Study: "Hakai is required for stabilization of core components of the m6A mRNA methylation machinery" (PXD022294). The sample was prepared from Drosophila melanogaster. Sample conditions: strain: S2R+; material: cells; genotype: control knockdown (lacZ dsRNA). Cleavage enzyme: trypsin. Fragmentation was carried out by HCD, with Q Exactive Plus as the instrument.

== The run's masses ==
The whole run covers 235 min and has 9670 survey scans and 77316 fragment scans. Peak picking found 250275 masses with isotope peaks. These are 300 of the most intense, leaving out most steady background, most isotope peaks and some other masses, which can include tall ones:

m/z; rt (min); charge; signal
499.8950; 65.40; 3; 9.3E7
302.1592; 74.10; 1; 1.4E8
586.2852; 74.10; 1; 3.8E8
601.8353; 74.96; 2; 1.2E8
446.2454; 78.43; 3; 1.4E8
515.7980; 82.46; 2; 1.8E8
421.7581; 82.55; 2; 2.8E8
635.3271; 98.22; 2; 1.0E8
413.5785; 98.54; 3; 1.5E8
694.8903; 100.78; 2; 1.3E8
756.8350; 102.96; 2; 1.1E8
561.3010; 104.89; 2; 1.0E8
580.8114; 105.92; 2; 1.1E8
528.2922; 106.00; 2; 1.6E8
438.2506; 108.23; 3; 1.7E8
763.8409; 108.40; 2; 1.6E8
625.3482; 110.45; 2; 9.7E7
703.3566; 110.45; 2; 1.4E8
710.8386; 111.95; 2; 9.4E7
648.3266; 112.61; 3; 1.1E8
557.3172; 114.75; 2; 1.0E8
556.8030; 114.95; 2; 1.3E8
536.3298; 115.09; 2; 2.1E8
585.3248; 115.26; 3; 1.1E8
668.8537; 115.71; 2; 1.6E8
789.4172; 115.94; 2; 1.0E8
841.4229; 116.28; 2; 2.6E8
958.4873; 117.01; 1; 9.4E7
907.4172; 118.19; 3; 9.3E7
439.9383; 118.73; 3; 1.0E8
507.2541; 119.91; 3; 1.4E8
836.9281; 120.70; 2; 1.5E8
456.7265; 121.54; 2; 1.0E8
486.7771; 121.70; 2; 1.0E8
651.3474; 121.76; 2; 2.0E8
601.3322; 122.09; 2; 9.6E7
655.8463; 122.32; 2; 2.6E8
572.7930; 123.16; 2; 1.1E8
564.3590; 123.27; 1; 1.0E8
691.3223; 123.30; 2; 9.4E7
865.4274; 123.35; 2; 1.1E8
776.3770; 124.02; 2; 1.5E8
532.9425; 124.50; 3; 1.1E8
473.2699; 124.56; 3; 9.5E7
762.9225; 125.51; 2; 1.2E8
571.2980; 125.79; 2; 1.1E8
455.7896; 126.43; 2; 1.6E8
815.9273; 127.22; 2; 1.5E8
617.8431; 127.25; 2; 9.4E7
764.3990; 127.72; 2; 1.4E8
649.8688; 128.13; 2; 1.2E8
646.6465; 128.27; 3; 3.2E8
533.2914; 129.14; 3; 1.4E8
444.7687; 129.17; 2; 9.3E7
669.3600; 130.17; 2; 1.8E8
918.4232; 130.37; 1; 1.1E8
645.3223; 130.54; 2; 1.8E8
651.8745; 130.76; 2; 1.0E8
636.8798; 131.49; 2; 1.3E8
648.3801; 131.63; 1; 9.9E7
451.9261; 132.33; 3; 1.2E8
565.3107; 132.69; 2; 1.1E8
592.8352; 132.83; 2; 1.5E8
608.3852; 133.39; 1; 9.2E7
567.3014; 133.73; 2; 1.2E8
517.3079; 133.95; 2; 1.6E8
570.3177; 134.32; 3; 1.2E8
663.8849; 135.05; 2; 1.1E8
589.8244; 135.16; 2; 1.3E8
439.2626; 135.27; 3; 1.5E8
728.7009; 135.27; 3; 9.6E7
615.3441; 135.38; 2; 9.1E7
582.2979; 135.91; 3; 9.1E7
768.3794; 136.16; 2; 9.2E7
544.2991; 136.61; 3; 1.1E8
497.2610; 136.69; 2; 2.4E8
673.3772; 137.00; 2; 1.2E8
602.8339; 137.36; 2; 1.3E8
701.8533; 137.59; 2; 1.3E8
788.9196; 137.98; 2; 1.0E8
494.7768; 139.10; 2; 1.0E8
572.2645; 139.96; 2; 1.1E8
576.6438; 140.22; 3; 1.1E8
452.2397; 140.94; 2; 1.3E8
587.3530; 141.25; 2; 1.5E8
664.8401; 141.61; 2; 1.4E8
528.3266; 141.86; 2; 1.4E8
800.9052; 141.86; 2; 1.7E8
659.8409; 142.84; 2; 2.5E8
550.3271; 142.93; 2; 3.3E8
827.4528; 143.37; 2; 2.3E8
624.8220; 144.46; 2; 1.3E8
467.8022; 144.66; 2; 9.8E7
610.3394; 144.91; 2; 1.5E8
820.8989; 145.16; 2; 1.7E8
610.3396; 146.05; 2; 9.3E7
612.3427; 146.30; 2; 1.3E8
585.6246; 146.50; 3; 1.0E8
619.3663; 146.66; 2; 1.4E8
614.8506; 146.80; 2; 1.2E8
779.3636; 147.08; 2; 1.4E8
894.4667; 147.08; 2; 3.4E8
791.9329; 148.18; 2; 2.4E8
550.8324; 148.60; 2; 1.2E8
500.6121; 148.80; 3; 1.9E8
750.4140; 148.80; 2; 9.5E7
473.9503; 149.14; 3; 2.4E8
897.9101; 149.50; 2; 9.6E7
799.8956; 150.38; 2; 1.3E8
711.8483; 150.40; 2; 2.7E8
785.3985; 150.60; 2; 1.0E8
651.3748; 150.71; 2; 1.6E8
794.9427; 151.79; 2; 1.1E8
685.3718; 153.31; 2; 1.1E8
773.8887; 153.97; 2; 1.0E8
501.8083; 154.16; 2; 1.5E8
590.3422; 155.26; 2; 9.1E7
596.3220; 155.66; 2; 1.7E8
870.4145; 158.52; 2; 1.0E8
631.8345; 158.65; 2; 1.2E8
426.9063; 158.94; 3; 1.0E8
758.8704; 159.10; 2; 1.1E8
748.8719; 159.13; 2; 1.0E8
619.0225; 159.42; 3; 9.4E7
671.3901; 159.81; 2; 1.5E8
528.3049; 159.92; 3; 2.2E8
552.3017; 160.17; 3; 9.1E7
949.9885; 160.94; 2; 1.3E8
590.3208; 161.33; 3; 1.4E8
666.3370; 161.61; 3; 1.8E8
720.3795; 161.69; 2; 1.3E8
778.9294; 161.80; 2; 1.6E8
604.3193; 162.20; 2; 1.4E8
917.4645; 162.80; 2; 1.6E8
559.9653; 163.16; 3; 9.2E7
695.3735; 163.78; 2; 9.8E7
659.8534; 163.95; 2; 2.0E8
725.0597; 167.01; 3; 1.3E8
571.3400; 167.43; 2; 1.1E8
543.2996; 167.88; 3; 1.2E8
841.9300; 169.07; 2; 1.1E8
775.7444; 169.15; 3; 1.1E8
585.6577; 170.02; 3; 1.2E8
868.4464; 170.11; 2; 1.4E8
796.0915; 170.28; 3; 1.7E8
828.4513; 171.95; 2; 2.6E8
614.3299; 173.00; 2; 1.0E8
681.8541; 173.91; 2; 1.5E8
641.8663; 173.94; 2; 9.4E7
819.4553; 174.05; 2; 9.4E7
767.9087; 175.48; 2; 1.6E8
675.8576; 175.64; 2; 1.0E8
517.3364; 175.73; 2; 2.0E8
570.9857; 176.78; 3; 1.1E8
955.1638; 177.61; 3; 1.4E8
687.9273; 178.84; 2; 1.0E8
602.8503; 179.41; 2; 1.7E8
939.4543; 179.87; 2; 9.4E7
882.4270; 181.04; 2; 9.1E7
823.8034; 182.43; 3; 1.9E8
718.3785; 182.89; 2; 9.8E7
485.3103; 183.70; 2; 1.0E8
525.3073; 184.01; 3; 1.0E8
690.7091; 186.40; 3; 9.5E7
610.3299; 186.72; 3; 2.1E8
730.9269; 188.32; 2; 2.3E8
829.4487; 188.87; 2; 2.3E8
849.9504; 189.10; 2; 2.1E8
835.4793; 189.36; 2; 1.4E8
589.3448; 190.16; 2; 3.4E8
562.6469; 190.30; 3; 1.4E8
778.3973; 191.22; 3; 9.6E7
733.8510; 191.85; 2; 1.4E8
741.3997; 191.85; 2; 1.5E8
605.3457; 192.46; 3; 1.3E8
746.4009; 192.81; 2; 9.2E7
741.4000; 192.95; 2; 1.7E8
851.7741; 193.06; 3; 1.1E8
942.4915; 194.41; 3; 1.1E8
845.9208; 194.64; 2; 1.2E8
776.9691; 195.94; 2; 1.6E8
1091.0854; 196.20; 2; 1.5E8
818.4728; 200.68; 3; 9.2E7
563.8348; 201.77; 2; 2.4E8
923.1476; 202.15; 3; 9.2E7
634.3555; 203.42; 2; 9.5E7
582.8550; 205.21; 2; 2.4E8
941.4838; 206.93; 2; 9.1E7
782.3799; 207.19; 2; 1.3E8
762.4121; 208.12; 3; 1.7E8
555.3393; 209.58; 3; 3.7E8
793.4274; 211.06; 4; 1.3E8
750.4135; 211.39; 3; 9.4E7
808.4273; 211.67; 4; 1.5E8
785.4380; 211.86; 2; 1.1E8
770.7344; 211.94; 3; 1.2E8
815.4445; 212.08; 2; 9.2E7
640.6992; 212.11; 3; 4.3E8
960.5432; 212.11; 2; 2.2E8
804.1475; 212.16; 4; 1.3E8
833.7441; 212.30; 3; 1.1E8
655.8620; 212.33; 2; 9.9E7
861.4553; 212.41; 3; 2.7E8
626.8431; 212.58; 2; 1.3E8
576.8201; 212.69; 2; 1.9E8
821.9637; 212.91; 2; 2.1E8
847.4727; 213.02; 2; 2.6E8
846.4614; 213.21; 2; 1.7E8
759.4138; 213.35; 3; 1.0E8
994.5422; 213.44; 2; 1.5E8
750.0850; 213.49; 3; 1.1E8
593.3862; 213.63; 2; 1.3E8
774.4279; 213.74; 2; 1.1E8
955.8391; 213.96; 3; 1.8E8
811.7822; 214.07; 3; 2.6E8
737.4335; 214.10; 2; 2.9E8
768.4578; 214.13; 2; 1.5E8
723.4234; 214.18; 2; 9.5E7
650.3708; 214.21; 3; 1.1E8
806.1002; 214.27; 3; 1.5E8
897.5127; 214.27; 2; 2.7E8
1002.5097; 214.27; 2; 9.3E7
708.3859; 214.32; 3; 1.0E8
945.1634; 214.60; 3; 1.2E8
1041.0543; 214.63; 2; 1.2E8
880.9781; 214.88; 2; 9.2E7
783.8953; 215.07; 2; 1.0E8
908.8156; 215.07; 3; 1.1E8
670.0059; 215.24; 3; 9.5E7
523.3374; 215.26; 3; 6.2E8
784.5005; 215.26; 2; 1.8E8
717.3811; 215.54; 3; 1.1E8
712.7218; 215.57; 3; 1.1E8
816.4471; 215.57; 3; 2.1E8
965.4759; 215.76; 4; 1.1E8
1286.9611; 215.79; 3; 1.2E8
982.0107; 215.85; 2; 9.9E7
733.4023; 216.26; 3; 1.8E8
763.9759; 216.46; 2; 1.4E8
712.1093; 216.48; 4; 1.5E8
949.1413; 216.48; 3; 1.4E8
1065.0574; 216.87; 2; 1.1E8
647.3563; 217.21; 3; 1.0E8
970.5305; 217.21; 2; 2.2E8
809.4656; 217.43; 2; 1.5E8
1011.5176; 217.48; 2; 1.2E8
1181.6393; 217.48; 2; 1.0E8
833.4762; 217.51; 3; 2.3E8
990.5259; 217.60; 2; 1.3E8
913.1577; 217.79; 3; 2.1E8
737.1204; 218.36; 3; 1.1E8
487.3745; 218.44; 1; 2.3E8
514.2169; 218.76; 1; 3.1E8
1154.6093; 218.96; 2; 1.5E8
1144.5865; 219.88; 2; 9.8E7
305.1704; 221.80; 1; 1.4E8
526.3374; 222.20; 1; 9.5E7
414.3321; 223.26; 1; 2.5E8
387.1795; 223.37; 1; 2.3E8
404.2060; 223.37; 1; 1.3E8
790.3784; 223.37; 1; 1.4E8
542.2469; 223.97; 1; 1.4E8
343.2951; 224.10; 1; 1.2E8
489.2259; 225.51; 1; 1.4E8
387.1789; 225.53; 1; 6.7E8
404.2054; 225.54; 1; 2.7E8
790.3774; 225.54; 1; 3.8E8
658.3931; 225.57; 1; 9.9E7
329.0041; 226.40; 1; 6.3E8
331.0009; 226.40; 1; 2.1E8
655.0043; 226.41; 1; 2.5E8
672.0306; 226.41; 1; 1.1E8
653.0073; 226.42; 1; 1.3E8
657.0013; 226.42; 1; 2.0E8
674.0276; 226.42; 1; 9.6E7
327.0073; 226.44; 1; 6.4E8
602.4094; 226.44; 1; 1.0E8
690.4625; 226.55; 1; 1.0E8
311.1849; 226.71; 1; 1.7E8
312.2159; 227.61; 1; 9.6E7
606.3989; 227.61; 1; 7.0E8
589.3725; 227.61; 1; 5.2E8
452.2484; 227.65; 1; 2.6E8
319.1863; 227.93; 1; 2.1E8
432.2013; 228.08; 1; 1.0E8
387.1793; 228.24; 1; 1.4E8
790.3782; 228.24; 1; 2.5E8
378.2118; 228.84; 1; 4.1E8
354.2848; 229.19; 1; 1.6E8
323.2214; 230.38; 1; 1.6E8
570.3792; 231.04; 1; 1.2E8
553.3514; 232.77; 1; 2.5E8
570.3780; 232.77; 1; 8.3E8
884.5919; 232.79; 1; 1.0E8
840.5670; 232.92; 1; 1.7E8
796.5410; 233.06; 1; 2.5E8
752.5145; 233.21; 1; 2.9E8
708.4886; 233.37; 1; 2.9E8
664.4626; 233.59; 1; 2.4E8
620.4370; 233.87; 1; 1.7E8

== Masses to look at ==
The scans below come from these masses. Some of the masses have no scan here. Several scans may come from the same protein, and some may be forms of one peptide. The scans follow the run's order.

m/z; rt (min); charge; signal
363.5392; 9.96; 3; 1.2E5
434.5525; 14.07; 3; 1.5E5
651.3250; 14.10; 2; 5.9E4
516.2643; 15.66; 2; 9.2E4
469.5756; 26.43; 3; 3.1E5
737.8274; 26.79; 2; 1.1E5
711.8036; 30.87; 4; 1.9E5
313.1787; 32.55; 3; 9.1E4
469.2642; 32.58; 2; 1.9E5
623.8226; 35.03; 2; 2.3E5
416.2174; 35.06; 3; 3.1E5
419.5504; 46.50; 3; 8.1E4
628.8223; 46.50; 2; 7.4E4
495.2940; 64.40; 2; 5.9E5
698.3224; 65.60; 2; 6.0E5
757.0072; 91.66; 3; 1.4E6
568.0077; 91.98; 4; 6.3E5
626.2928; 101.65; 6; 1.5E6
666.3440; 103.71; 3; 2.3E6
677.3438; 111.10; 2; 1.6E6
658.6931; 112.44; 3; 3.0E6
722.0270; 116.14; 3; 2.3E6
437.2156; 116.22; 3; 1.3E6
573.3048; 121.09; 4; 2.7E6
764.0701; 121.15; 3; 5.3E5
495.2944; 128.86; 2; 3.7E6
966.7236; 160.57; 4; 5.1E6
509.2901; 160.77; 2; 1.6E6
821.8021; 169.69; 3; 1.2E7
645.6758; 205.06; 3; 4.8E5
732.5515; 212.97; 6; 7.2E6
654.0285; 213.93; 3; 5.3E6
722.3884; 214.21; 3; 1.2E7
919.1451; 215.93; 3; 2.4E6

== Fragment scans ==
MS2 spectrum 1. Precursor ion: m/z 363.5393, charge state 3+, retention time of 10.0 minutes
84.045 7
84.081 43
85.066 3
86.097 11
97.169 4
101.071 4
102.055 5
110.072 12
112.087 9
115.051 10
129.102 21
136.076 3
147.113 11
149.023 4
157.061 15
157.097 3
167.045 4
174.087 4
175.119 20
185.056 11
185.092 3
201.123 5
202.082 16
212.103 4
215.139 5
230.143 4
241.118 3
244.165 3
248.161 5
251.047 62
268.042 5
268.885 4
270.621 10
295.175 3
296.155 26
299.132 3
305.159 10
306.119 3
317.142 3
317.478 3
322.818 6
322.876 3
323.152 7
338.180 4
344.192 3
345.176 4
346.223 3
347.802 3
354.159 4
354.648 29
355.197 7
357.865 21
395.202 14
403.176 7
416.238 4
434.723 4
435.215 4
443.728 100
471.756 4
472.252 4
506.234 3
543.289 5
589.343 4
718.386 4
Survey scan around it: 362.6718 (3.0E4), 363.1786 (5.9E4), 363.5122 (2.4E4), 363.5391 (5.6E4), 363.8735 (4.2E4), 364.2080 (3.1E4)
Interpreted peaks: 84.05 = imm(E-H2O), 84.08 = imm(K-NH3), 86.10 = imm(L/I), 101.07 = imm(Q), 102.06 = imm(E), 112.09 = imm(R-NH3), 175.12 = y1, 241.12 = b2-NH3, 295.18 = y5 2+, 357.87 = p-NH3 3+, 416.24 = y7 2+, 471.76 = y8-H2O 2+, 589.34 = y5, 718.39 = y6
Shortlist:
* KEIEASQKR: very likely, 90%

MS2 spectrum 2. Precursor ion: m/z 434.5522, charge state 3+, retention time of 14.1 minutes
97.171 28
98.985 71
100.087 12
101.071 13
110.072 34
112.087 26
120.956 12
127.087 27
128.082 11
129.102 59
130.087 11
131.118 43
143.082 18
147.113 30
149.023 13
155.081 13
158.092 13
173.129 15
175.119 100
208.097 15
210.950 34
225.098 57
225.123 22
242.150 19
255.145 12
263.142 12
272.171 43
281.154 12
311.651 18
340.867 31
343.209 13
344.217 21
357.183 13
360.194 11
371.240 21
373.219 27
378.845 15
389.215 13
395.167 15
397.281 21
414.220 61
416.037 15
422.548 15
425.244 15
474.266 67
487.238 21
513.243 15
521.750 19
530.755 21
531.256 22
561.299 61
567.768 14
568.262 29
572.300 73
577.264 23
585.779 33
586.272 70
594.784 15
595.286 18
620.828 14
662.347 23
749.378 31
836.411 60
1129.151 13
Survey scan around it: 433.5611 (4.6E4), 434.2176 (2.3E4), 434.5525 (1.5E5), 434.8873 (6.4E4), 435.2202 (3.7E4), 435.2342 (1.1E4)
Interpreted peaks: 101.07 = imm(Q), 110.07 = imm(H), 112.09 = imm(R-NH3), 158.09 = y1-NH3, 175.12 = y1, 225.10 = internal SH, 225.12 = b2-NH3, 242.15 = b2, 255.15 = y2-NH3, 272.17 = y2, 281.15 = y5 2+, 311.65 = b6-H2O 2+, 373.22 = y3, 474.27 = y4, 487.24 = y9 2+, 521.75 = y10-H2O 2+, 530.76 = y10 2+, 531.26 = y10 2+ iso1, 561.30 = y5, 585.78 = y11-H2O 2+, 586.27 = y11-NH3 2+, 594.78 = y11 2+, 595.29 = y11 2+ iso1, 662.35 = y6, 749.38 = y7, 836.41 = y8
Shortlist:
* LQSHSSTSTTPR: near certain, 99%

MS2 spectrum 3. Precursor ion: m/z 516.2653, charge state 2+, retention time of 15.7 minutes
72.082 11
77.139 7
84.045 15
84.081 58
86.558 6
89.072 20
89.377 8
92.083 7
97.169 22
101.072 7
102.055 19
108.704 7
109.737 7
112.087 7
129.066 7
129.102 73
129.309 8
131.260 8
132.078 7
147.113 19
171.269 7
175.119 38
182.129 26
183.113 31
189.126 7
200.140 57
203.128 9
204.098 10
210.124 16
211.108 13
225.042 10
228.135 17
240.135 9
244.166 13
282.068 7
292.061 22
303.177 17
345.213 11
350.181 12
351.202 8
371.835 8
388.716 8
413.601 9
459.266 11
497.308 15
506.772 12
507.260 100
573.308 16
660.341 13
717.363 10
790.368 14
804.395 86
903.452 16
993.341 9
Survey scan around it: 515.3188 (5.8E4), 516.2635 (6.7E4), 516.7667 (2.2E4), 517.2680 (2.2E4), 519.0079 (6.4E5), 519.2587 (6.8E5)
Interpreted peaks: 72.08 = imm(V), 84.05 = imm(Q-NH3), 101.07 = a1, 112.09 = imm(R-NH3), 175.12 = y1, 200.14 = a2, 210.12 = b2-H2O, 211.11 = b2-NH3, 228.14 = b2, 303.18 = y2, 350.18 = y7-H2O 2+, 459.27 = y4, 507.26 = p-H2O 2+, 573.31 = y5, 660.34 = y6, 717.36 = y7, 804.40 = y8
Shortlist:
* QVSGSNGVQR: near certain, 99%

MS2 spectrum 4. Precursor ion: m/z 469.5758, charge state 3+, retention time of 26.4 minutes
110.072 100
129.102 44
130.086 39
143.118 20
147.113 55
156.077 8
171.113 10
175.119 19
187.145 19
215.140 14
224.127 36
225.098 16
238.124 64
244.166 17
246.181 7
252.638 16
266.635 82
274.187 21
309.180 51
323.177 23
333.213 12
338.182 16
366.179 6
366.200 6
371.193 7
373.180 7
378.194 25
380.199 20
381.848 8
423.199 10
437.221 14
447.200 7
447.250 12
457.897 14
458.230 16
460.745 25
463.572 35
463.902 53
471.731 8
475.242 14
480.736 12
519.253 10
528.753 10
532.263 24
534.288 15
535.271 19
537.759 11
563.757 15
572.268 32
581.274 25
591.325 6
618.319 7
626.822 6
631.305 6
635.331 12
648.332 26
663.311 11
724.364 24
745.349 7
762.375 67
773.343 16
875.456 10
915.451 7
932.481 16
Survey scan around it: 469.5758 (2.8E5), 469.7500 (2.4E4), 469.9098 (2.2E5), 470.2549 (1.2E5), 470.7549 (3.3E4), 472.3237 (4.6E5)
Interpreted peaks: 110.07 = imm(H), 129.10 = y1-H2O, 130.09 = y1-NH3, 143.12 = internal GL-CO, 147.11 = y1, 171.11 = internal GL, 225.10 = b2, 238.12 = b4 2+, 246.18 = y2, 266.64 = b5 2+, 323.18 = b6 2+, 333.21 = y3, 338.18 = b3, 371.19 = b7-H2O 2+, 373.18 = y7-NH3 2+, 380.20 = b7 2+, 437.22 = b8 2+, 447.25 = a4, 458.23 = y9-NH3 2+, 463.57 = p-H2O 3+, 463.90 = p-NH3 3+, 471.73 = b9-H2O 2+, 475.24 = b4, 480.74 = b9 2+, 528.75 = b10-H2O 2+, 532.26 = b5, 534.29 = y5, 535.27 = y10 2+, 537.76 = b10 2+, 572.27 = b11-H2O 2+, 581.27 = b11 2+, 626.82 = y12-NH3 2+, 631.31 = y6-NH3, 635.33 = y12 2+, 648.33 = y6, 745.35 = y7-NH3, 762.38 = y7, 875.46 = y8, 915.45 = y9-NH3, 932.48 = y9
Shortlist:
* HSIHGLNNSNSVK: near certain, 99%

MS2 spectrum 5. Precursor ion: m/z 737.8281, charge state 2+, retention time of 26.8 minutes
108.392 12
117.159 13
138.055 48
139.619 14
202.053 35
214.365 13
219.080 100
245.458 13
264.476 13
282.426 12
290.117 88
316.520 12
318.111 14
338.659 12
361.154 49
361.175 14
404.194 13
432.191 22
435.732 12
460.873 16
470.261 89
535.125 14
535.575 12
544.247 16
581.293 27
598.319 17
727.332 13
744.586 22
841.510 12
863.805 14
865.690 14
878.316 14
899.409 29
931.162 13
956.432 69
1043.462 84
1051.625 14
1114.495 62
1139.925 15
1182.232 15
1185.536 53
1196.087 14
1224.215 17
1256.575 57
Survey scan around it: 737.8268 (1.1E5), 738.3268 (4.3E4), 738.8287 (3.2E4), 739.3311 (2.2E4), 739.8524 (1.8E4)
Interpreted peaks: 219.08 = b2, 290.12 = b3, 361.15 = b4, 404.19 = a5, 432.19 = b5, 470.26 = y4, 581.29 = y5-NH3, 598.32 = y5, 899.41 = y8, 956.43 = y9, 1043.46 = y10, 1114.50 = y11, 1185.54 = y12, 1256.58 = y13
Shortlist:
* AM[Oxidation]AAASGGEDQPPEK: near certain, 99%

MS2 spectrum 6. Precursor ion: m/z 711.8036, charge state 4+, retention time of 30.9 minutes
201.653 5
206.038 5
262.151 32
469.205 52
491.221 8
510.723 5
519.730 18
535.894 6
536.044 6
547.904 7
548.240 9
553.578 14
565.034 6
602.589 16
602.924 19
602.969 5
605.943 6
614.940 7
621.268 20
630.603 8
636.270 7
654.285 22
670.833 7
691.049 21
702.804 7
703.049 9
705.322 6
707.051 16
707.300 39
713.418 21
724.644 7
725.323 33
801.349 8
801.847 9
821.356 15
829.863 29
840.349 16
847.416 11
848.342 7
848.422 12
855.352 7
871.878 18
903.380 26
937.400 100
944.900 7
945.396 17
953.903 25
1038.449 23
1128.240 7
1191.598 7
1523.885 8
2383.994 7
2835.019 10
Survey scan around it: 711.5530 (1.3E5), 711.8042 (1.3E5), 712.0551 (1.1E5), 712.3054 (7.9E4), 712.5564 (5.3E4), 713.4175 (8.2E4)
Interpreted peaks: 262.15 = y2, 469.21 = y8 2+, 491.22 = y4, 510.72 = y9-H2O 2+, 519.73 = y9 2+, 553.58 = b15 3+, 602.59 = b16 3+, 602.92 = b16 3+ iso1, 636.27 = b17 3+, 654.29 = y5, 707.05 = p-H2O 4+, 707.30 = p-NH3 4+, 725.32 = y6, 801.35 = b14 2+, 801.85 = b14 2+ iso1, 821.36 = b15-NH3 2+, 829.86 = b15 2+, 840.35 = y7, 903.38 = b16 2+, 937.40 = y8, 944.90 = b17-H2O 2+, 945.40 = b17-NH3 2+, 953.90 = b17 2+, 1038.45 = y9
Shortlist:
* HKQHSSDKDYSSNSGM[Oxidation]TPDAYNDSR picked at isotope +1: very likely, 90%

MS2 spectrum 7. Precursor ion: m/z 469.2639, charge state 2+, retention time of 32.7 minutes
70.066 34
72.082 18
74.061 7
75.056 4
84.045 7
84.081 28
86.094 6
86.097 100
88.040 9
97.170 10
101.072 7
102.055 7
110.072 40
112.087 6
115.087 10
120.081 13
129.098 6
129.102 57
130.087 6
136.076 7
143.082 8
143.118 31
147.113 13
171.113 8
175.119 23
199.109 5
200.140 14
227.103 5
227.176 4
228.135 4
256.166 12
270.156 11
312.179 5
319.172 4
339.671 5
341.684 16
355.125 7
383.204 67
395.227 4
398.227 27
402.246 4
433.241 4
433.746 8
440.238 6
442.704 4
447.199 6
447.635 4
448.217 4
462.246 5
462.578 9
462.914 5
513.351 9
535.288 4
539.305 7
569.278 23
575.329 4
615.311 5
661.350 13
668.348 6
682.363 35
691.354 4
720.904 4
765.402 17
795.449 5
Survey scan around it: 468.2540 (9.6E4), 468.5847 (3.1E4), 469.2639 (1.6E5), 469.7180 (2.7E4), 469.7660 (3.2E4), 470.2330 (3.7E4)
Interpreted peaks: 84.05 = imm(E-H2O), 86.10 = imm(L/I), 101.07 = imm(Q), 102.06 = imm(E), 110.07 = imm(H), 112.09 = imm(R-NH3), 115.09 = a2, 143.08 = b2, 175.12 = y1, 256.17 = b3, 312.18 = y2, 341.68 = y5 2+, 398.23 = y6 2+, 433.75 = y7 2+, 440.24 = y3, 569.28 = y4, 682.36 = y5, 795.45 = y6
Shortlist:
* AAILEQHR: near certain, 99%

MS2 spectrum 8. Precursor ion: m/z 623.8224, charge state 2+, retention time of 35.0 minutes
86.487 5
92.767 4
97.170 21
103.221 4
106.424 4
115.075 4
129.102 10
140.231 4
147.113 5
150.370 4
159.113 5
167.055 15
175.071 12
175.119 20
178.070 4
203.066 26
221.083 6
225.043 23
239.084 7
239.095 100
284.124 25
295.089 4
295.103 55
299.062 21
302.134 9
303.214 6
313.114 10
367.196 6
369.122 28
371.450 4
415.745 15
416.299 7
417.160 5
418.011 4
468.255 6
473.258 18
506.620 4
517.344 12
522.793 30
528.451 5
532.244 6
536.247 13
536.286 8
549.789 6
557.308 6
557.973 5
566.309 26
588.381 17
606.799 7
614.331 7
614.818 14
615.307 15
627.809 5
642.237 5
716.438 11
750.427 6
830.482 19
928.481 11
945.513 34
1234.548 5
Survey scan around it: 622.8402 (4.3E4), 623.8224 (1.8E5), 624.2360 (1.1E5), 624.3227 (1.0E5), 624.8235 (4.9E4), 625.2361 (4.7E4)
Interpreted peaks: 175.07 = a2, 175.12 = y1, 203.07 = b2, 284.12 = b3-H2O, 302.13 = b3, 303.21 = y2, 415.75 = y7 2+, 416.30 = y3, 417.16 = b4, 473.26 = y8 2+, 517.34 = y4, 522.79 = y9 2+, 557.31 = y10-H2O 2+, 566.31 = y10 2+, 588.38 = y5, 614.82 = p-H2O 2+, 615.31 = p-NH3 2+, 642.24 = b6-NH3, 716.44 = y6, 830.48 = y7, 928.48 = y8-NH3, 945.51 = y8
Shortlist:
* DSVDNQATLKR: near certain, 99%

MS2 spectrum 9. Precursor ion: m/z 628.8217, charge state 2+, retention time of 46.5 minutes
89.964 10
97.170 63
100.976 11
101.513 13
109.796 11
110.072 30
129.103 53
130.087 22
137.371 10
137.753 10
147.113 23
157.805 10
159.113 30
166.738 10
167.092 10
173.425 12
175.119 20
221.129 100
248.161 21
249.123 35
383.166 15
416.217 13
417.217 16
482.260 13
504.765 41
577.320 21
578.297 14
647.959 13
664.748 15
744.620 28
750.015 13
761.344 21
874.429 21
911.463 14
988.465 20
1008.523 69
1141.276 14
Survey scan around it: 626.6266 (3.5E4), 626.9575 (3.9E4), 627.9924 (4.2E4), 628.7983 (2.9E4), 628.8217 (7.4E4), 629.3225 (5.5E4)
Interpreted peaks: 129.10 = y1-H2O, 130.09 = y1-NH3, 147.11 = y1, 221.13 = a2, 248.16 = y2, 249.12 = b2, 504.77 = y9 2+, 577.32 = y5, 578.30 = y10 2+, 1008.52 = y9
Shortlist:
* TFSDTKSEITK: very likely, 90%

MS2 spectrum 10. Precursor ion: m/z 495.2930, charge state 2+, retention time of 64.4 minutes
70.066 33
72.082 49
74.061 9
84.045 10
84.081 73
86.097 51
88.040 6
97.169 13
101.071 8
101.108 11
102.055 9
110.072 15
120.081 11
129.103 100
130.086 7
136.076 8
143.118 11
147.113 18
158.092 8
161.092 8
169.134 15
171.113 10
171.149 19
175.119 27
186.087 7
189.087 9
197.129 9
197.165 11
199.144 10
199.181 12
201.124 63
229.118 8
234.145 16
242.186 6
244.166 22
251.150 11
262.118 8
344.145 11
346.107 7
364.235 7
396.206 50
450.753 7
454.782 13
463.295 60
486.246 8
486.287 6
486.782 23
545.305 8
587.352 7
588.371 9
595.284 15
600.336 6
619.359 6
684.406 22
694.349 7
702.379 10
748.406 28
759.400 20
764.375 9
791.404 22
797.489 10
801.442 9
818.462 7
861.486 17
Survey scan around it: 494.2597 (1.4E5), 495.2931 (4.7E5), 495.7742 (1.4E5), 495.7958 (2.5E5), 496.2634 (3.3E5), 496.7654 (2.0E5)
Interpreted peaks: 84.05 = imm(E-H2O), 84.08 = imm(K-NH3), 86.10 = imm(L/I), 101.11 = a1, 102.06 = imm(E), 158.09 = y1-NH3, 175.12 = y1, 242.19 = b2, 463.30 = p-CH4SO 2+, 486.29 = p-H2O 2+, 486.78 = p-NH3 2+, 619.36 = y5, 684.41 = y6-CH4SO, 702.38 = b6, 748.41 = y6, 797.49 = y7-CH4SO, 861.49 = y7
Shortlist:
* KIEM[Oxidation]ALLR: near certain, 99%

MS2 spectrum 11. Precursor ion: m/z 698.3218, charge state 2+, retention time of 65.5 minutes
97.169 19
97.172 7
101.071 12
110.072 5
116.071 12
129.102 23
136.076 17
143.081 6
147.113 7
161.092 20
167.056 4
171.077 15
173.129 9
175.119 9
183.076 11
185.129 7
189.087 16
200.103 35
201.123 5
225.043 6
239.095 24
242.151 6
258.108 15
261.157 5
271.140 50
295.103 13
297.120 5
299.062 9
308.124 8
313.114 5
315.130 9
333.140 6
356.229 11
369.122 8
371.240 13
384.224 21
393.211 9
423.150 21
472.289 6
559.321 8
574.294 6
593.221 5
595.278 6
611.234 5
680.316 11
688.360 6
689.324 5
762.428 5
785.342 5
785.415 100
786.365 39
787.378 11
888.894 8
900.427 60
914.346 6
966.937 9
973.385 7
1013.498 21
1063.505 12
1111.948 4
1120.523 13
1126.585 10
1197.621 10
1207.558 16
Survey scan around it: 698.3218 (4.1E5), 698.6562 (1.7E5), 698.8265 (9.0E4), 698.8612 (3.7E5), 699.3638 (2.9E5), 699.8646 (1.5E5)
Interpreted peaks: 136.08 = imm(Y), 161.09 = a2, 171.08 = b2-H2O, 175.12 = y1, 189.09 = b2, 258.11 = b3-H2O, 308.12 = internal SGY, 315.13 = b4-H2O, 333.14 = b4, 371.24 = y3, 393.21 = y7 2+, 423.15 = internal SGYD, 472.29 = y4, 559.32 = y5, 593.22 = b6-H2O, 595.28 = y11-H2O 2+, 611.23 = b6, 688.36 = y6, 785.42 = y7, 1063.51 = y9, 1120.52 = y10, 1207.56 = y11
Shortlist:
* STSGYDPESTPVR: near certain, 99%
Probable second peptide in the scan: AQALINPDNANQK, charge 2, m/z 698.86; its peaks: 147.11 = y1, 200.10 = b2, 271.14 = b3, 384.22 = b4, 574.29 = y5, 689.32 = y6, 1013.50 = y9, 1126.59 = y10, 1197.62 = y11

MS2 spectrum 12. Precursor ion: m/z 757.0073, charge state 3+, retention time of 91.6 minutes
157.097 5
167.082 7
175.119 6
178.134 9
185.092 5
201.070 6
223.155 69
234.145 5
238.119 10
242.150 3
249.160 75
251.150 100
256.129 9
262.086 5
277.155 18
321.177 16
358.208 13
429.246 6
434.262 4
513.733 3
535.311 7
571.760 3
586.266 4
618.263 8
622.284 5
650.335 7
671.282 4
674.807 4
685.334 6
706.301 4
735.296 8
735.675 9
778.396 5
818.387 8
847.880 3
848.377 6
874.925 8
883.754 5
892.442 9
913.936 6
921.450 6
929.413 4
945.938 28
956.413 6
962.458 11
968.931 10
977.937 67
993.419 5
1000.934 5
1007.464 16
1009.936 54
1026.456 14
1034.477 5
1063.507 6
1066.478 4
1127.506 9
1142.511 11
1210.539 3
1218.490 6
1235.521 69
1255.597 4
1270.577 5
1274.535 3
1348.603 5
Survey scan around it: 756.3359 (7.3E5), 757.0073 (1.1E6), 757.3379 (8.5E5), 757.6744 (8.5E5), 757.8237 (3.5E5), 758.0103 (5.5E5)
Interpreted peaks: 175.12 = y1, 223.16 = a2, 251.15 = b2, 513.73 = y8 2+, 571.76 = b9 2+, 586.27 = y4, 622.28 = b10 2+, 685.33 = y5, 735.68 = p-CH4SO 3+, 929.41 = y7, 962.46 = y8-CH4SO, 977.94 = y16-CH4SO 2+, 1000.93 = y16-H2O 2+, 1009.94 = y16 2+, 1026.46 = y8, 1034.48 = y17-CH4SO 2+, 1063.51 = y9-CH4SO, 1066.48 = y17 2+, 1127.51 = y9, 1142.51 = b9
Shortlist:
* HLPYTVMHM[Dioxidation]TPEDVTYM[Oxidation]R: long shot, 25%
* HLPYTVM[Dioxidation]HMTPEDVTYM[Oxidation]R: long shot, 15%

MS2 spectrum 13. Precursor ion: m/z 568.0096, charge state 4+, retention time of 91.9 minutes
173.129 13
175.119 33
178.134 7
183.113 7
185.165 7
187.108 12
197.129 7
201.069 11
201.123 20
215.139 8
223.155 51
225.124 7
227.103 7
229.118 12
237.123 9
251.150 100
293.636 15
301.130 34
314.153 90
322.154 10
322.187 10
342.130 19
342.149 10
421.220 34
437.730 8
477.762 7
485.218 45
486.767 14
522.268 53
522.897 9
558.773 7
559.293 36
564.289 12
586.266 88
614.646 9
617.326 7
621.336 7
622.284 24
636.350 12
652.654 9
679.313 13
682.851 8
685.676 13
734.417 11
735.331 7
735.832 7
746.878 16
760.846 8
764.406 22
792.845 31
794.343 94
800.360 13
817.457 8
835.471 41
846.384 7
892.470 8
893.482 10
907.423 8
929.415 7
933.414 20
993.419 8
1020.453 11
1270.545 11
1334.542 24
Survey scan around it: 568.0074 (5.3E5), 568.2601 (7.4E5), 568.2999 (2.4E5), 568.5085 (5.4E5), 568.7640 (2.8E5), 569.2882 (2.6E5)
Interpreted peaks: 175.12 = y1, 223.16 = a2, 251.15 = b2, 293.64 = y4 2+, 322.15 = y2, 342.13 = internal PED, 421.22 = y3-CH4SO, 485.22 = y3, 522.27 = y4-CH4SO, 586.27 = y4, 621.34 = y5-CH4SO, 622.28 = b10 2+, 735.33 = b12 2+, 735.83 = b12 2+ iso1, 792.85 = b13 2+, 800.36 = y6
Shortlist:
* HLPYTVM[Dioxidation]HMTPEDVTYM[Oxidation]R: toss-up, 50%
* HLPYTVMHM[Dioxidation]TPEDVTYM[Oxidation]R: toss-up, 40%

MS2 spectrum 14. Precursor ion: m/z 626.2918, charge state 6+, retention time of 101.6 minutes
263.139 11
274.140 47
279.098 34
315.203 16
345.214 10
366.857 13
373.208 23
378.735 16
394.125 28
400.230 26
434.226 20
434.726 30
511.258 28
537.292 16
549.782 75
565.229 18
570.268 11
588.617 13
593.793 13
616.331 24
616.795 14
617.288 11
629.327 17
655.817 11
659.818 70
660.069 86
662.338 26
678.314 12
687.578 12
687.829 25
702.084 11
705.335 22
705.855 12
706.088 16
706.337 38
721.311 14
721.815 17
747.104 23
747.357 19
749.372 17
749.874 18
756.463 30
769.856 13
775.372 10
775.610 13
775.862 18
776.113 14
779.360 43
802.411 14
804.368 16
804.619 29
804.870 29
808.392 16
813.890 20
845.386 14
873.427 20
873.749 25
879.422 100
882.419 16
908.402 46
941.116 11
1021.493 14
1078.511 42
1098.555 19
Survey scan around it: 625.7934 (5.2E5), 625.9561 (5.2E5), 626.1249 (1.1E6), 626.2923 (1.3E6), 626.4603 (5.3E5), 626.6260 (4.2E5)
Interpreted peaks: 274.14 = b3, 345.21 = a4, 366.86 = y9 3+, 373.21 = b4, 394.13 = internal YDD, 400.23 = y3, 537.29 = y4, 549.78 = y9 2+, 588.62 = y15 3+, 662.34 = y11 2+, 705.86 = y12 2+, 749.37 = y13 2+, 749.87 = y13 2+ iso1, 775.37 = y19 3+, 802.41 = y6, 813.89 = y14 2+, 879.42 = y22 3+, 882.42 = y15 2+, 941.12 = y24 3+, 1098.56 = y9
Shortlist:
* SSVVYDDYGQPTNHFYLHESSPQPQAHQHPQR picked at isotope +3: likely, 75%
* SSVVYDDYGQPTN[Deamidated]HFYLHESSPQPQAHQHPQR picked at isotope +2: long shot, 10%

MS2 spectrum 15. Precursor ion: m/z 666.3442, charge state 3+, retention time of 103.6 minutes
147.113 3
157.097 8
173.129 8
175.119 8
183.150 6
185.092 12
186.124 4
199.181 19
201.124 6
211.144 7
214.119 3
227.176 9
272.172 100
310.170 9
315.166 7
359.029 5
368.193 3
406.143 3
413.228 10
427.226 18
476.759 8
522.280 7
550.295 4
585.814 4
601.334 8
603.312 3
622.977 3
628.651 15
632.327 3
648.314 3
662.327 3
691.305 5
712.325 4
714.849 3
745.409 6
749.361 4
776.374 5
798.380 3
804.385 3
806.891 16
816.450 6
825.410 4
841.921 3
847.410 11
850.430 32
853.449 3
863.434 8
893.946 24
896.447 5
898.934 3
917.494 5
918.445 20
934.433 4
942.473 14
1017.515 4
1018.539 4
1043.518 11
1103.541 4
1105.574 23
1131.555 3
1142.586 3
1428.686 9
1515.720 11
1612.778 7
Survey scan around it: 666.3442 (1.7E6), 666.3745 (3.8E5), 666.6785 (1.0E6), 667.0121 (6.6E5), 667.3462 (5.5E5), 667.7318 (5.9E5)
Interpreted peaks: 175.12 = y1, 183.15 = a2, 211.14 = b2, 272.17 = y2, 628.65 = y17 3+, 662.33 = y5, 749.36 = y6, 841.92 = y15-NH3 2+, 850.43 = y15 2+, 863.43 = b16 2+, 893.95 = y16 2+, 934.43 = y8, 942.47 = y17 2+
Shortlist:
* IPSPSRPSIQANSFQDPR: very likely, 90%

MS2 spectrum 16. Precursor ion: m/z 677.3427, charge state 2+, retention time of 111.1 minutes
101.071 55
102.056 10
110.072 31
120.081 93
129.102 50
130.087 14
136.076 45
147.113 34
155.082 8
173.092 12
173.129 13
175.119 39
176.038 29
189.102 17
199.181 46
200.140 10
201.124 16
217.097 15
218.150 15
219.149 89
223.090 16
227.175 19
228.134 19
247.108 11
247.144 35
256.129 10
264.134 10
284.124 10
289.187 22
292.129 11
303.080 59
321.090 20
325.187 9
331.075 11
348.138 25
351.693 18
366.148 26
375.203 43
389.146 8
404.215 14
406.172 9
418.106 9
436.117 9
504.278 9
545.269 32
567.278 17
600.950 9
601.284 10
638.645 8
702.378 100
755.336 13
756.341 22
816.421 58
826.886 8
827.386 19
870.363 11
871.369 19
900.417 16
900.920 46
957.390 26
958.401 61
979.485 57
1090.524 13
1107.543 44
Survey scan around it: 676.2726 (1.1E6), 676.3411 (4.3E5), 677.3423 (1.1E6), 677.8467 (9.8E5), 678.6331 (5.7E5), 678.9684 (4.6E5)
Interpreted peaks: 101.07 = imm(Q), 102.06 = imm(E), 120.08 = imm(F), 136.08 = imm(Y), 173.13 = internal SL-CO, 175.12 = y1, 200.14 = internal VQ-CO, 201.12 = internal SL, 219.15 = a2, 228.13 = internal VQ, 247.14 = b2, 264.13 = internal QY-CO, 292.13 = internal QY, 351.69 = y6 2+, 375.20 = b3, 406.17 = internal QYN, 504.28 = y4, 545.27 = y9-H2O 2+, 702.38 = y6, 816.42 = y7, 979.49 = y8, 1090.52 = y9-NH3, 1107.54 = y9
Shortlist:
* FVQYNPTSLER: near certain, 99%

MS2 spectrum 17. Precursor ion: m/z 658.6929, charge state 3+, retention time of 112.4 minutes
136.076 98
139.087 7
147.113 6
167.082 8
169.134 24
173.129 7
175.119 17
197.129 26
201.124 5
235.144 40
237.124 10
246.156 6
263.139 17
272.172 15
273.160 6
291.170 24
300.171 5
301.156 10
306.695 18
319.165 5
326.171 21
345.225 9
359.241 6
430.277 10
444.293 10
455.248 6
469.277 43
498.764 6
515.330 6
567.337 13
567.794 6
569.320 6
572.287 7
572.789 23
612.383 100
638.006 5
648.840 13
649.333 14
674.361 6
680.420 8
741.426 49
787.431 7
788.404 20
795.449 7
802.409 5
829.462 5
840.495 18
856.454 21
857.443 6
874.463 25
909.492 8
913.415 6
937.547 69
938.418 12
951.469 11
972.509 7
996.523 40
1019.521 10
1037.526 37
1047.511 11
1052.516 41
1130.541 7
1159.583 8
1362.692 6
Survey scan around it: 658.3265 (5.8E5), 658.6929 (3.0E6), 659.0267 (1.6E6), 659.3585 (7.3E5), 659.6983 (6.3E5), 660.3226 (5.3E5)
Interpreted peaks: 136.08 = imm(Y), 169.13 = internal PV-CO, 173.13 = internal LS-CO, 175.12 = y1, 197.13 = internal PV, 201.12 = internal LS, 306.70 = y6 2+, 326.17 = internal PVE, 345.23 = y3, 444.29 = y4, 469.28 = y9 2+, 515.33 = y5, 567.79 = b11 2+, 612.38 = y6, 741.43 = y7, 787.43 = b8, 840.50 = y8, 856.45 = b9-H2O, 857.44 = b9-NH3, 874.46 = b9, 937.55 = y9, 1019.52 = b10-H2O, 1037.53 = b10, 1362.69 = b13
Shortlist:
* KLSNTSVGSYPVEPAVAVR: near certain, 99%

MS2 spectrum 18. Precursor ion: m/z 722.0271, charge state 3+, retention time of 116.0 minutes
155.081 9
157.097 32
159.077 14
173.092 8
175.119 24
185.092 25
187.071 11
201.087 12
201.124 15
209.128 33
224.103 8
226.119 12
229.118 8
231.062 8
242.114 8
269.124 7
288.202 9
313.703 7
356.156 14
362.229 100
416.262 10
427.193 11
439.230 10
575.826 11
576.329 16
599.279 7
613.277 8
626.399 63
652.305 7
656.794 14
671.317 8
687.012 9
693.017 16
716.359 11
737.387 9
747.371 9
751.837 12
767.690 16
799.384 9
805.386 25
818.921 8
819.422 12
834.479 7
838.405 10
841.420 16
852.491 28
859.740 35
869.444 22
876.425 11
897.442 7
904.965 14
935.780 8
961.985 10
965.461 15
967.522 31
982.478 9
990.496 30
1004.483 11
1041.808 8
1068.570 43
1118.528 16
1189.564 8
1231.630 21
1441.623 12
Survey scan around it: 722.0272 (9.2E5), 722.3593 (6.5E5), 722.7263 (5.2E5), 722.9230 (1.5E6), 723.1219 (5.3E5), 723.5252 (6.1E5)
Interpreted peaks: 155.08 = internal PG, 157.10 = a2, 173.09 = internal AT, 175.12 = y1, 185.09 = b2, 224.10 = b3-H2O, 242.11 = b3, 269.12 = internal PGN, 288.20 = y2, 313.70 = y5 2+, 356.16 = b4, 362.23 = y6 2+, 416.26 = y3, 427.19 = b5, 599.28 = b11 2+, 626.40 = y5, 656.79 = b12 2+, 693.02 = y18 3+, 737.39 = y12 2+, 818.92 = y13 2+, 819.42 = y13 2+ iso1, 834.48 = y7-H2O, 852.49 = y7, 869.44 = y14 2+, 904.97 = y15 2+, 961.99 = y16 2+, 967.52 = y8, 990.50 = y17 2+, 1068.57 = y9, 1231.63 = y10, 1441.62 = b13
Shortlist:
* SPGNATYNKYTDEPPIQLR: near certain, 99%

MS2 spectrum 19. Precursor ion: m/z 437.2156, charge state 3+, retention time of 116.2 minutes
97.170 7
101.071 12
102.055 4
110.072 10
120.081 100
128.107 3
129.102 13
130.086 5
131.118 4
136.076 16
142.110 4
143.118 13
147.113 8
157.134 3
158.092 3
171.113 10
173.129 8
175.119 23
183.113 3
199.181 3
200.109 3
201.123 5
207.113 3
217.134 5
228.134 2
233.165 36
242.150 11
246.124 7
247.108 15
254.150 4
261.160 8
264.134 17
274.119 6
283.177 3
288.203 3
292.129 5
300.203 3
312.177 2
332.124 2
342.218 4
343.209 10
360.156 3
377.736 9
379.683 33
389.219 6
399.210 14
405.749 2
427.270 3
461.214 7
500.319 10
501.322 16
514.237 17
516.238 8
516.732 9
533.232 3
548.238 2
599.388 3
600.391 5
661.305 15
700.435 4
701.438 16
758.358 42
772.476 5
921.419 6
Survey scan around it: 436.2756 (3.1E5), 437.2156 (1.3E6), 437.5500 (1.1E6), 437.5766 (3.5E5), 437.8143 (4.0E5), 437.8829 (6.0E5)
Interpreted peaks: 101.07 = imm(Q), 110.07 = imm(H), 120.08 = imm(F), 136.08 = imm(Y), 158.09 = y1-NH3, 175.12 = y1, 200.11 = y3 2+, 233.17 = a2, 242.15 = internal LQ, 261.16 = b2, 264.13 = internal QY-CO, 292.13 = internal QY, 312.18 = y2, 360.16 = internal PFD, 379.68 = y6 2+, 389.22 = b3, 399.21 = y3, 461.21 = y7 2+, 514.24 = y4, 516.24 = y8-H2O 2+, 516.73 = y8-NH3 2+, 661.31 = y5, 758.36 = y6, 921.42 = y7
Shortlist:
* FLQYPFDSHR: near certain, 99%

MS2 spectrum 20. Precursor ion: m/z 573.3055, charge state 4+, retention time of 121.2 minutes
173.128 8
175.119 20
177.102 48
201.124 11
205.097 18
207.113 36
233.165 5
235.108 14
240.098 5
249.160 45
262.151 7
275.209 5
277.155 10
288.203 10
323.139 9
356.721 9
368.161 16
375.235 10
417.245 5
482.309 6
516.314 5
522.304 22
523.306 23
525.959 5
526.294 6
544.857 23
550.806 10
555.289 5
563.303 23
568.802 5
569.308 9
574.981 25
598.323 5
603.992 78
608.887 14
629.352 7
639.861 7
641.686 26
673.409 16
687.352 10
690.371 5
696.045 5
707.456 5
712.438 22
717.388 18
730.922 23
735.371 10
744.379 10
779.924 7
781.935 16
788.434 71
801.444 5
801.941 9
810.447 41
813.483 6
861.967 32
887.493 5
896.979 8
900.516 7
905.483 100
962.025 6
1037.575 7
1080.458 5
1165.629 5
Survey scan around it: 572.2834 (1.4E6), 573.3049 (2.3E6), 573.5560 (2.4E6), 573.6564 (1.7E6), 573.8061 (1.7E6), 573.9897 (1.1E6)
Interpreted peaks: 173.13 = internal IS-CO, 175.12 = y1, 177.10 = a2, 201.12 = internal IS, 205.10 = b2, 207.11 = internal SF-CO, 235.11 = internal SF, 249.16 = internal YI-CO, 277.16 = internal YI, 288.20 = y2, 368.16 = b3, 482.31 = y4, 525.96 = y13 3+, 526.29 = y13 3+ iso1, 544.86 = y9 2+, 568.80 = p-H2O 4+, 574.98 = y14 3+, 603.99 = y15 3+, 608.89 = y10 2+, 641.69 = y16 3+, 673.41 = y11 2+, 696.05 = y17 3+, 707.46 = y6, 730.92 = y12 2+, 779.92 = y13-NH3 2+, 788.43 = y13 2+, 861.97 = y14 2+, 896.98 = y15-NH3 2+, 905.48 = y15 2+, 962.03 = y16 2+
Shortlist:
* GFYISFDDEQPKRPKPPLR: near certain, 99%
Probable second peptide in the scan: VGGNLIQHSTPVVELR, charge 3, m/z 573.66; its peaks: 417.25 = y3, 516.31 = y4, 712.44 = y6, 813.48 = y7, 900.52 = y8, 1037.58 = y9, 1165.63 = y10

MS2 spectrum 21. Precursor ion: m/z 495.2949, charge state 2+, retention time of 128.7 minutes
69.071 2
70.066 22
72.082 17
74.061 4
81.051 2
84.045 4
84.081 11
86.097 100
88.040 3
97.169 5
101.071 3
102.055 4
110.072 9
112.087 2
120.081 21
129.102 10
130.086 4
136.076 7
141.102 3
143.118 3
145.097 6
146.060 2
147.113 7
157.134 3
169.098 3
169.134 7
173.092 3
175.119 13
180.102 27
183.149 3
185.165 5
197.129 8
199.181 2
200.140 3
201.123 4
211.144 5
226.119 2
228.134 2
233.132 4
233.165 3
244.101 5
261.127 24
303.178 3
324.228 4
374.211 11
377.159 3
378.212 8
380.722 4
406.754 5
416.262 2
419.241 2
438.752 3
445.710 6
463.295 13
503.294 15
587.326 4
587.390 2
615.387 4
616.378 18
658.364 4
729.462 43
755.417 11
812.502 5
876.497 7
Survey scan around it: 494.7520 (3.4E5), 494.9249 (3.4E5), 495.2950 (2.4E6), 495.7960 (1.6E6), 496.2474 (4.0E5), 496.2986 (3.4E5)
Interpreted peaks: 84.05 = imm(Q-NH3), 86.10 = imm(L/I), 101.07 = imm(Q), 112.09 = imm(R-NH3), 175.12 = y1, 197.13 = b2-CH4SO, 201.12 = internal LS, 233.13 = a2, 261.13 = b2, 303.18 = y2, 374.21 = b3, 406.75 = y7-CH4SO 2+, 416.26 = y3, 438.75 = y7 2+, 463.30 = p-CH4SO 2+, 503.29 = y4, 616.38 = y5, 729.46 = y6, 812.50 = y7-CH4SO, 876.50 = y7
Shortlist:
* IM[Oxidation]LLSLQR: near certain, 99%

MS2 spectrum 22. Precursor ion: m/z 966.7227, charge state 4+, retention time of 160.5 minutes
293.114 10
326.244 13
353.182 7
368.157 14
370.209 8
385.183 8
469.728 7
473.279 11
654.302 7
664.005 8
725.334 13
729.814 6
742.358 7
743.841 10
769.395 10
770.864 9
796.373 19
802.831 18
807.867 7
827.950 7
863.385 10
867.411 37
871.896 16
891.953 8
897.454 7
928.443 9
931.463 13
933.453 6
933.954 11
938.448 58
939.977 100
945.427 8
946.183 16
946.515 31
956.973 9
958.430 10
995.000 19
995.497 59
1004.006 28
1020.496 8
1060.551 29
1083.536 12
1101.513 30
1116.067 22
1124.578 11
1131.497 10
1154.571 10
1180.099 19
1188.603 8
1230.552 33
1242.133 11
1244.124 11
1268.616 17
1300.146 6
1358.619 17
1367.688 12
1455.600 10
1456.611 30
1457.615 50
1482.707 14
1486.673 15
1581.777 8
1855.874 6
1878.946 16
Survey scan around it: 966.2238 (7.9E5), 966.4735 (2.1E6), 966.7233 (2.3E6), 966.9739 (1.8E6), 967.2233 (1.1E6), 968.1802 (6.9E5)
Interpreted peaks: 293.11 = internal YE, 370.21 = internal QQI, 385.18 = internal QQQ, 469.73 = b10 2+, 654.30 = b6, 725.33 = b7, 743.84 = b14 2+, 769.40 = y6, 796.37 = b8, 807.87 = b15 2+, 863.39 = b16-NH3 2+, 867.41 = b9, 871.90 = b16 2+, 897.45 = y7, 928.44 = b17 2+, 931.46 = y16-NH3 2+, 938.45 = b10, 939.98 = y16 2+, 995.00 = y17-H2O 2+, 995.50 = y17-NH3 2+, 1004.01 = y17 2+, 1060.55 = y18 2+, 1083.54 = y8, 1101.51 = b11, 1116.07 = y19-NH3 2+, 1124.58 = y19 2+, 1154.57 = y9, 1180.10 = y20-NH3 2+, 1188.60 = y20 2+, 1230.55 = b12, 1244.12 = y21-NH3 2+, 1268.62 = y10, 1358.62 = b13, 1367.69 = y11, 1482.71 = y12, 1486.67 = b14, 1581.78 = y13, 1855.87 = b17, 1878.95 = y16
Shortlist:
* TWAHSAAAAAYEQQQQIQPSLVDVNAWQTQQHQK picked at isotope +2: near certain, 99%

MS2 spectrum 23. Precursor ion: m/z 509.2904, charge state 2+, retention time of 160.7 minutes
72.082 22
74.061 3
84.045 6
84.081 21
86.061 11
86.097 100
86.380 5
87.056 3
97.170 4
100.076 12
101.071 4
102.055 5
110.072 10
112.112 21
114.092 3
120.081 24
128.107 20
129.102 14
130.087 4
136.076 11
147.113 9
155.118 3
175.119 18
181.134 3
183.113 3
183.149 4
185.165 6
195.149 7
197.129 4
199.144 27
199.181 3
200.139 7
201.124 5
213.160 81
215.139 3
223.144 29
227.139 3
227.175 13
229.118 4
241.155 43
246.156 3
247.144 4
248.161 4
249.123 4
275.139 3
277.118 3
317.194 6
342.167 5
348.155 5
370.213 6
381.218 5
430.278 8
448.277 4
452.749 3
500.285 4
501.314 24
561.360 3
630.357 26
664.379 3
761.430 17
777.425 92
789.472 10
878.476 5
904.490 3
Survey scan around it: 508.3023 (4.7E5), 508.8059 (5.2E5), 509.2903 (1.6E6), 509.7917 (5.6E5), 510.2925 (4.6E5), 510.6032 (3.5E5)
Interpreted peaks: no ion series assigned
Shortlist: no confident match

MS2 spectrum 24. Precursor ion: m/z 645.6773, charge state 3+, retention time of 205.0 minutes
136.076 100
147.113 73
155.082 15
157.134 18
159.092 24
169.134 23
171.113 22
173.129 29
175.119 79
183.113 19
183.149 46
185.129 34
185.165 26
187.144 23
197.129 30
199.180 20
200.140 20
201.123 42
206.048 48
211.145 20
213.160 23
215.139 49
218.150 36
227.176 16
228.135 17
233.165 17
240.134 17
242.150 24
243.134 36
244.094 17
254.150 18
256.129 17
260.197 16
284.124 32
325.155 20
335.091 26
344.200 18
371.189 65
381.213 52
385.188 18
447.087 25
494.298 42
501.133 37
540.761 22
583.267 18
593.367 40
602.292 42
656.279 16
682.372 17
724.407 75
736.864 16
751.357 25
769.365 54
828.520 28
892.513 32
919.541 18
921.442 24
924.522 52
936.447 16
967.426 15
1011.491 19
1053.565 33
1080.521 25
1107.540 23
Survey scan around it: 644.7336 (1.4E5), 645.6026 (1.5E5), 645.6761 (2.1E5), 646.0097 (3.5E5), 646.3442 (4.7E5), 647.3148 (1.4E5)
Interpreted peaks: 136.08 = imm(Y), 147.11 = y1, 200.14 = a2, 201.12 = y2-NH3, 218.15 = y2, 228.14 = b2, 344.20 = internal LMV, 381.21 = y3, 385.19 = b7 2+, 494.30 = y4, 540.76 = b10-H2O 2+, 583.27 = b5, 593.37 = y5, 724.41 = y6, 751.36 = b7-H2O, 769.37 = b7, 924.52 = y8, 1011.49 = b9, 1053.57 = y9, 1080.52 = b10-H2O
Shortlist:
* INAHM[Oxidation]SVIESLMVLYAK: near certain, 99%

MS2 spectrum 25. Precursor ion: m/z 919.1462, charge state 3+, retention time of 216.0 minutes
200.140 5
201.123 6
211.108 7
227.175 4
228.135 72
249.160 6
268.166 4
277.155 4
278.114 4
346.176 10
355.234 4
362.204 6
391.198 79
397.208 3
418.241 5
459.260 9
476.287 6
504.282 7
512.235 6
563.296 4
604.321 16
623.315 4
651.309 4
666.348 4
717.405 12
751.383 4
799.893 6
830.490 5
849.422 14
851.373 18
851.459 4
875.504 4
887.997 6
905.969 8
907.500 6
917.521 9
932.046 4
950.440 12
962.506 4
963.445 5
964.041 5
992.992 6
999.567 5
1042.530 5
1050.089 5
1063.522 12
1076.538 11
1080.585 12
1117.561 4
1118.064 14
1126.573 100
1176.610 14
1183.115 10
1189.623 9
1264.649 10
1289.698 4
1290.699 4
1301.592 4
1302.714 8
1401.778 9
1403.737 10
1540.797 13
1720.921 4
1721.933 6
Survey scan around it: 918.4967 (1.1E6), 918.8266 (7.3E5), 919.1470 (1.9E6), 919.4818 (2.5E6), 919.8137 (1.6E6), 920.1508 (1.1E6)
Interpreted peaks: 200.14 = a2, 201.12 = internal SI, 211.11 = b2-NH3, 227.18 = internal IL, 228.14 = b2, 249.16 = internal YL-CO, 268.17 = internal PAV, 277.16 = internal YL, 278.11 = internal NY, 362.20 = y3, 391.20 = b3, 397.21 = internal PAVE, 476.29 = a4, 504.28 = b4, 512.24 = internal PAVED, 623.32 = y5, 851.37 = y6, 950.44 = y7, 992.99 = y16 2+, 1042.53 = y17 2+, 1063.52 = y8, 1117.56 = y19-H2O 2+, 1118.06 = y19-NH3 2+, 1126.57 = y19 2+, 1176.61 = y9, 1183.12 = y20 2+, 1264.65 = y21 2+, 1289.70 = y10, 1290.70 = y10 iso1, 1403.74 = y11, 1540.80 = y12
Shortlist:
* INYLPAVEDSIHNILLVC[Nethylmaleimide]NFSQK: near certain, 99%

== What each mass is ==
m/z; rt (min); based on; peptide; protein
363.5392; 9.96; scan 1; KEIEASQKR; Patronin
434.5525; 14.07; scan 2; LQSHSSTSTTPR; Patronin
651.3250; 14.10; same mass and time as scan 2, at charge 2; LQSHSSTSTTPR; Patronin
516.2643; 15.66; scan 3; QVSGSNGVQR; Patronin
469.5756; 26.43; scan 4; HSIHGLNNSNSVK; Patronin
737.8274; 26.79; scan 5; AM[Oxidation]AAASGGEDQPPEK; Patronin
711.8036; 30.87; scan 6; HKQHSSDKDYSSNSGM[Oxidation]TPDAYNDSR picked at isotope +1; Patronin
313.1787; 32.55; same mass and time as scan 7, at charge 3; AAILEQHR; Patronin
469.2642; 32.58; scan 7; AAILEQHR; Patronin
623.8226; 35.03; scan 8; DSVDNQATLKR; Patronin
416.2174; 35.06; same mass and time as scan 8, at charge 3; DSVDNQATLKR; Patronin
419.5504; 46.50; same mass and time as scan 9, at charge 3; TFSDTKSEITK; atms
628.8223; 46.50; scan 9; TFSDTKSEITK; atms
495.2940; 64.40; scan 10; KIEM[Oxidation]ALLR; Patronin
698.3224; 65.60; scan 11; STSGYDPESTPVR; Patronin
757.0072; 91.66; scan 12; HLPYTVMHM[Dioxidation]TPEDVTYM[Oxidation]R (only a guess); Patronin, if the peptide is right
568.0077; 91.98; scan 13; HLPYTVM[Dioxidation]HMTPEDVTYM[Oxidation]R (site uncertain); Patronin
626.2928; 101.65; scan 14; SSVVYDDYGQPTNHFYLHESSPQPQAHQHPQR picked at isotope +3 (uncertain); Patronin
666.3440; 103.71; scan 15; IPSPSRPSIQANSFQDPR; Patronin
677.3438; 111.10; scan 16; FVQYNPTSLER; atms
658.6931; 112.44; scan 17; KLSNTSVGSYPVEPAVAVR; Patronin
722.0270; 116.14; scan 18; SPGNATYNKYTDEPPIQLR; Patronin
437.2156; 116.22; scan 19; FLQYPFDSHR; atms
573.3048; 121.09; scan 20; GFYISFDDEQPKRPKPPLR; Patronin
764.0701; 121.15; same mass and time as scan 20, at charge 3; GFYISFDDEQPKRPKPPLR; Patronin
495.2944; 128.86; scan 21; IM[Oxidation]LLSLQR; Patronin
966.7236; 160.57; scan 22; TWAHSAAAAAYEQQQQIQPSLVDVNAWQTQQHQK picked at isotope +2; Patronin
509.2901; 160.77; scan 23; not assigned; -
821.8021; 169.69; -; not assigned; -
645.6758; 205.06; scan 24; INAHM[Oxidation]SVIESLMVLYAK; Patronin
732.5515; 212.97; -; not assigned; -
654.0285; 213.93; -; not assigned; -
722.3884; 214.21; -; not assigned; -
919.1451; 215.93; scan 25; INYLPAVEDSIHNILLVC[Nethylmaleimide]NFSQK; Patronin

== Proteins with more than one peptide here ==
- Scans 1, 2, 3, 4, 5, 6, 7, 8, 10, 11, 13, 14, 15, 17, 18, 20, 21, 22, 24 and 25: 20 peptides of Patronin (Patronin, A1ZAU8). These scans cover residues 114-130, 232-272, 458-476, 537-574, 626-633, 810-841, 843-876, 931-940, 1060-1111, 1126-1136, 1163-1194, 1271-1278, 1289-1297, 1319-1326 and 1350-1361 of its 1630 residues. Scan 12 may belong here too.
- Scans 9, 16 and 19: 3 peptides of RNA polymerase II-associated factor 1 homolog (atms, Q9VN55). These scans cover residues 47-67 and 182-192 of its 538 residues.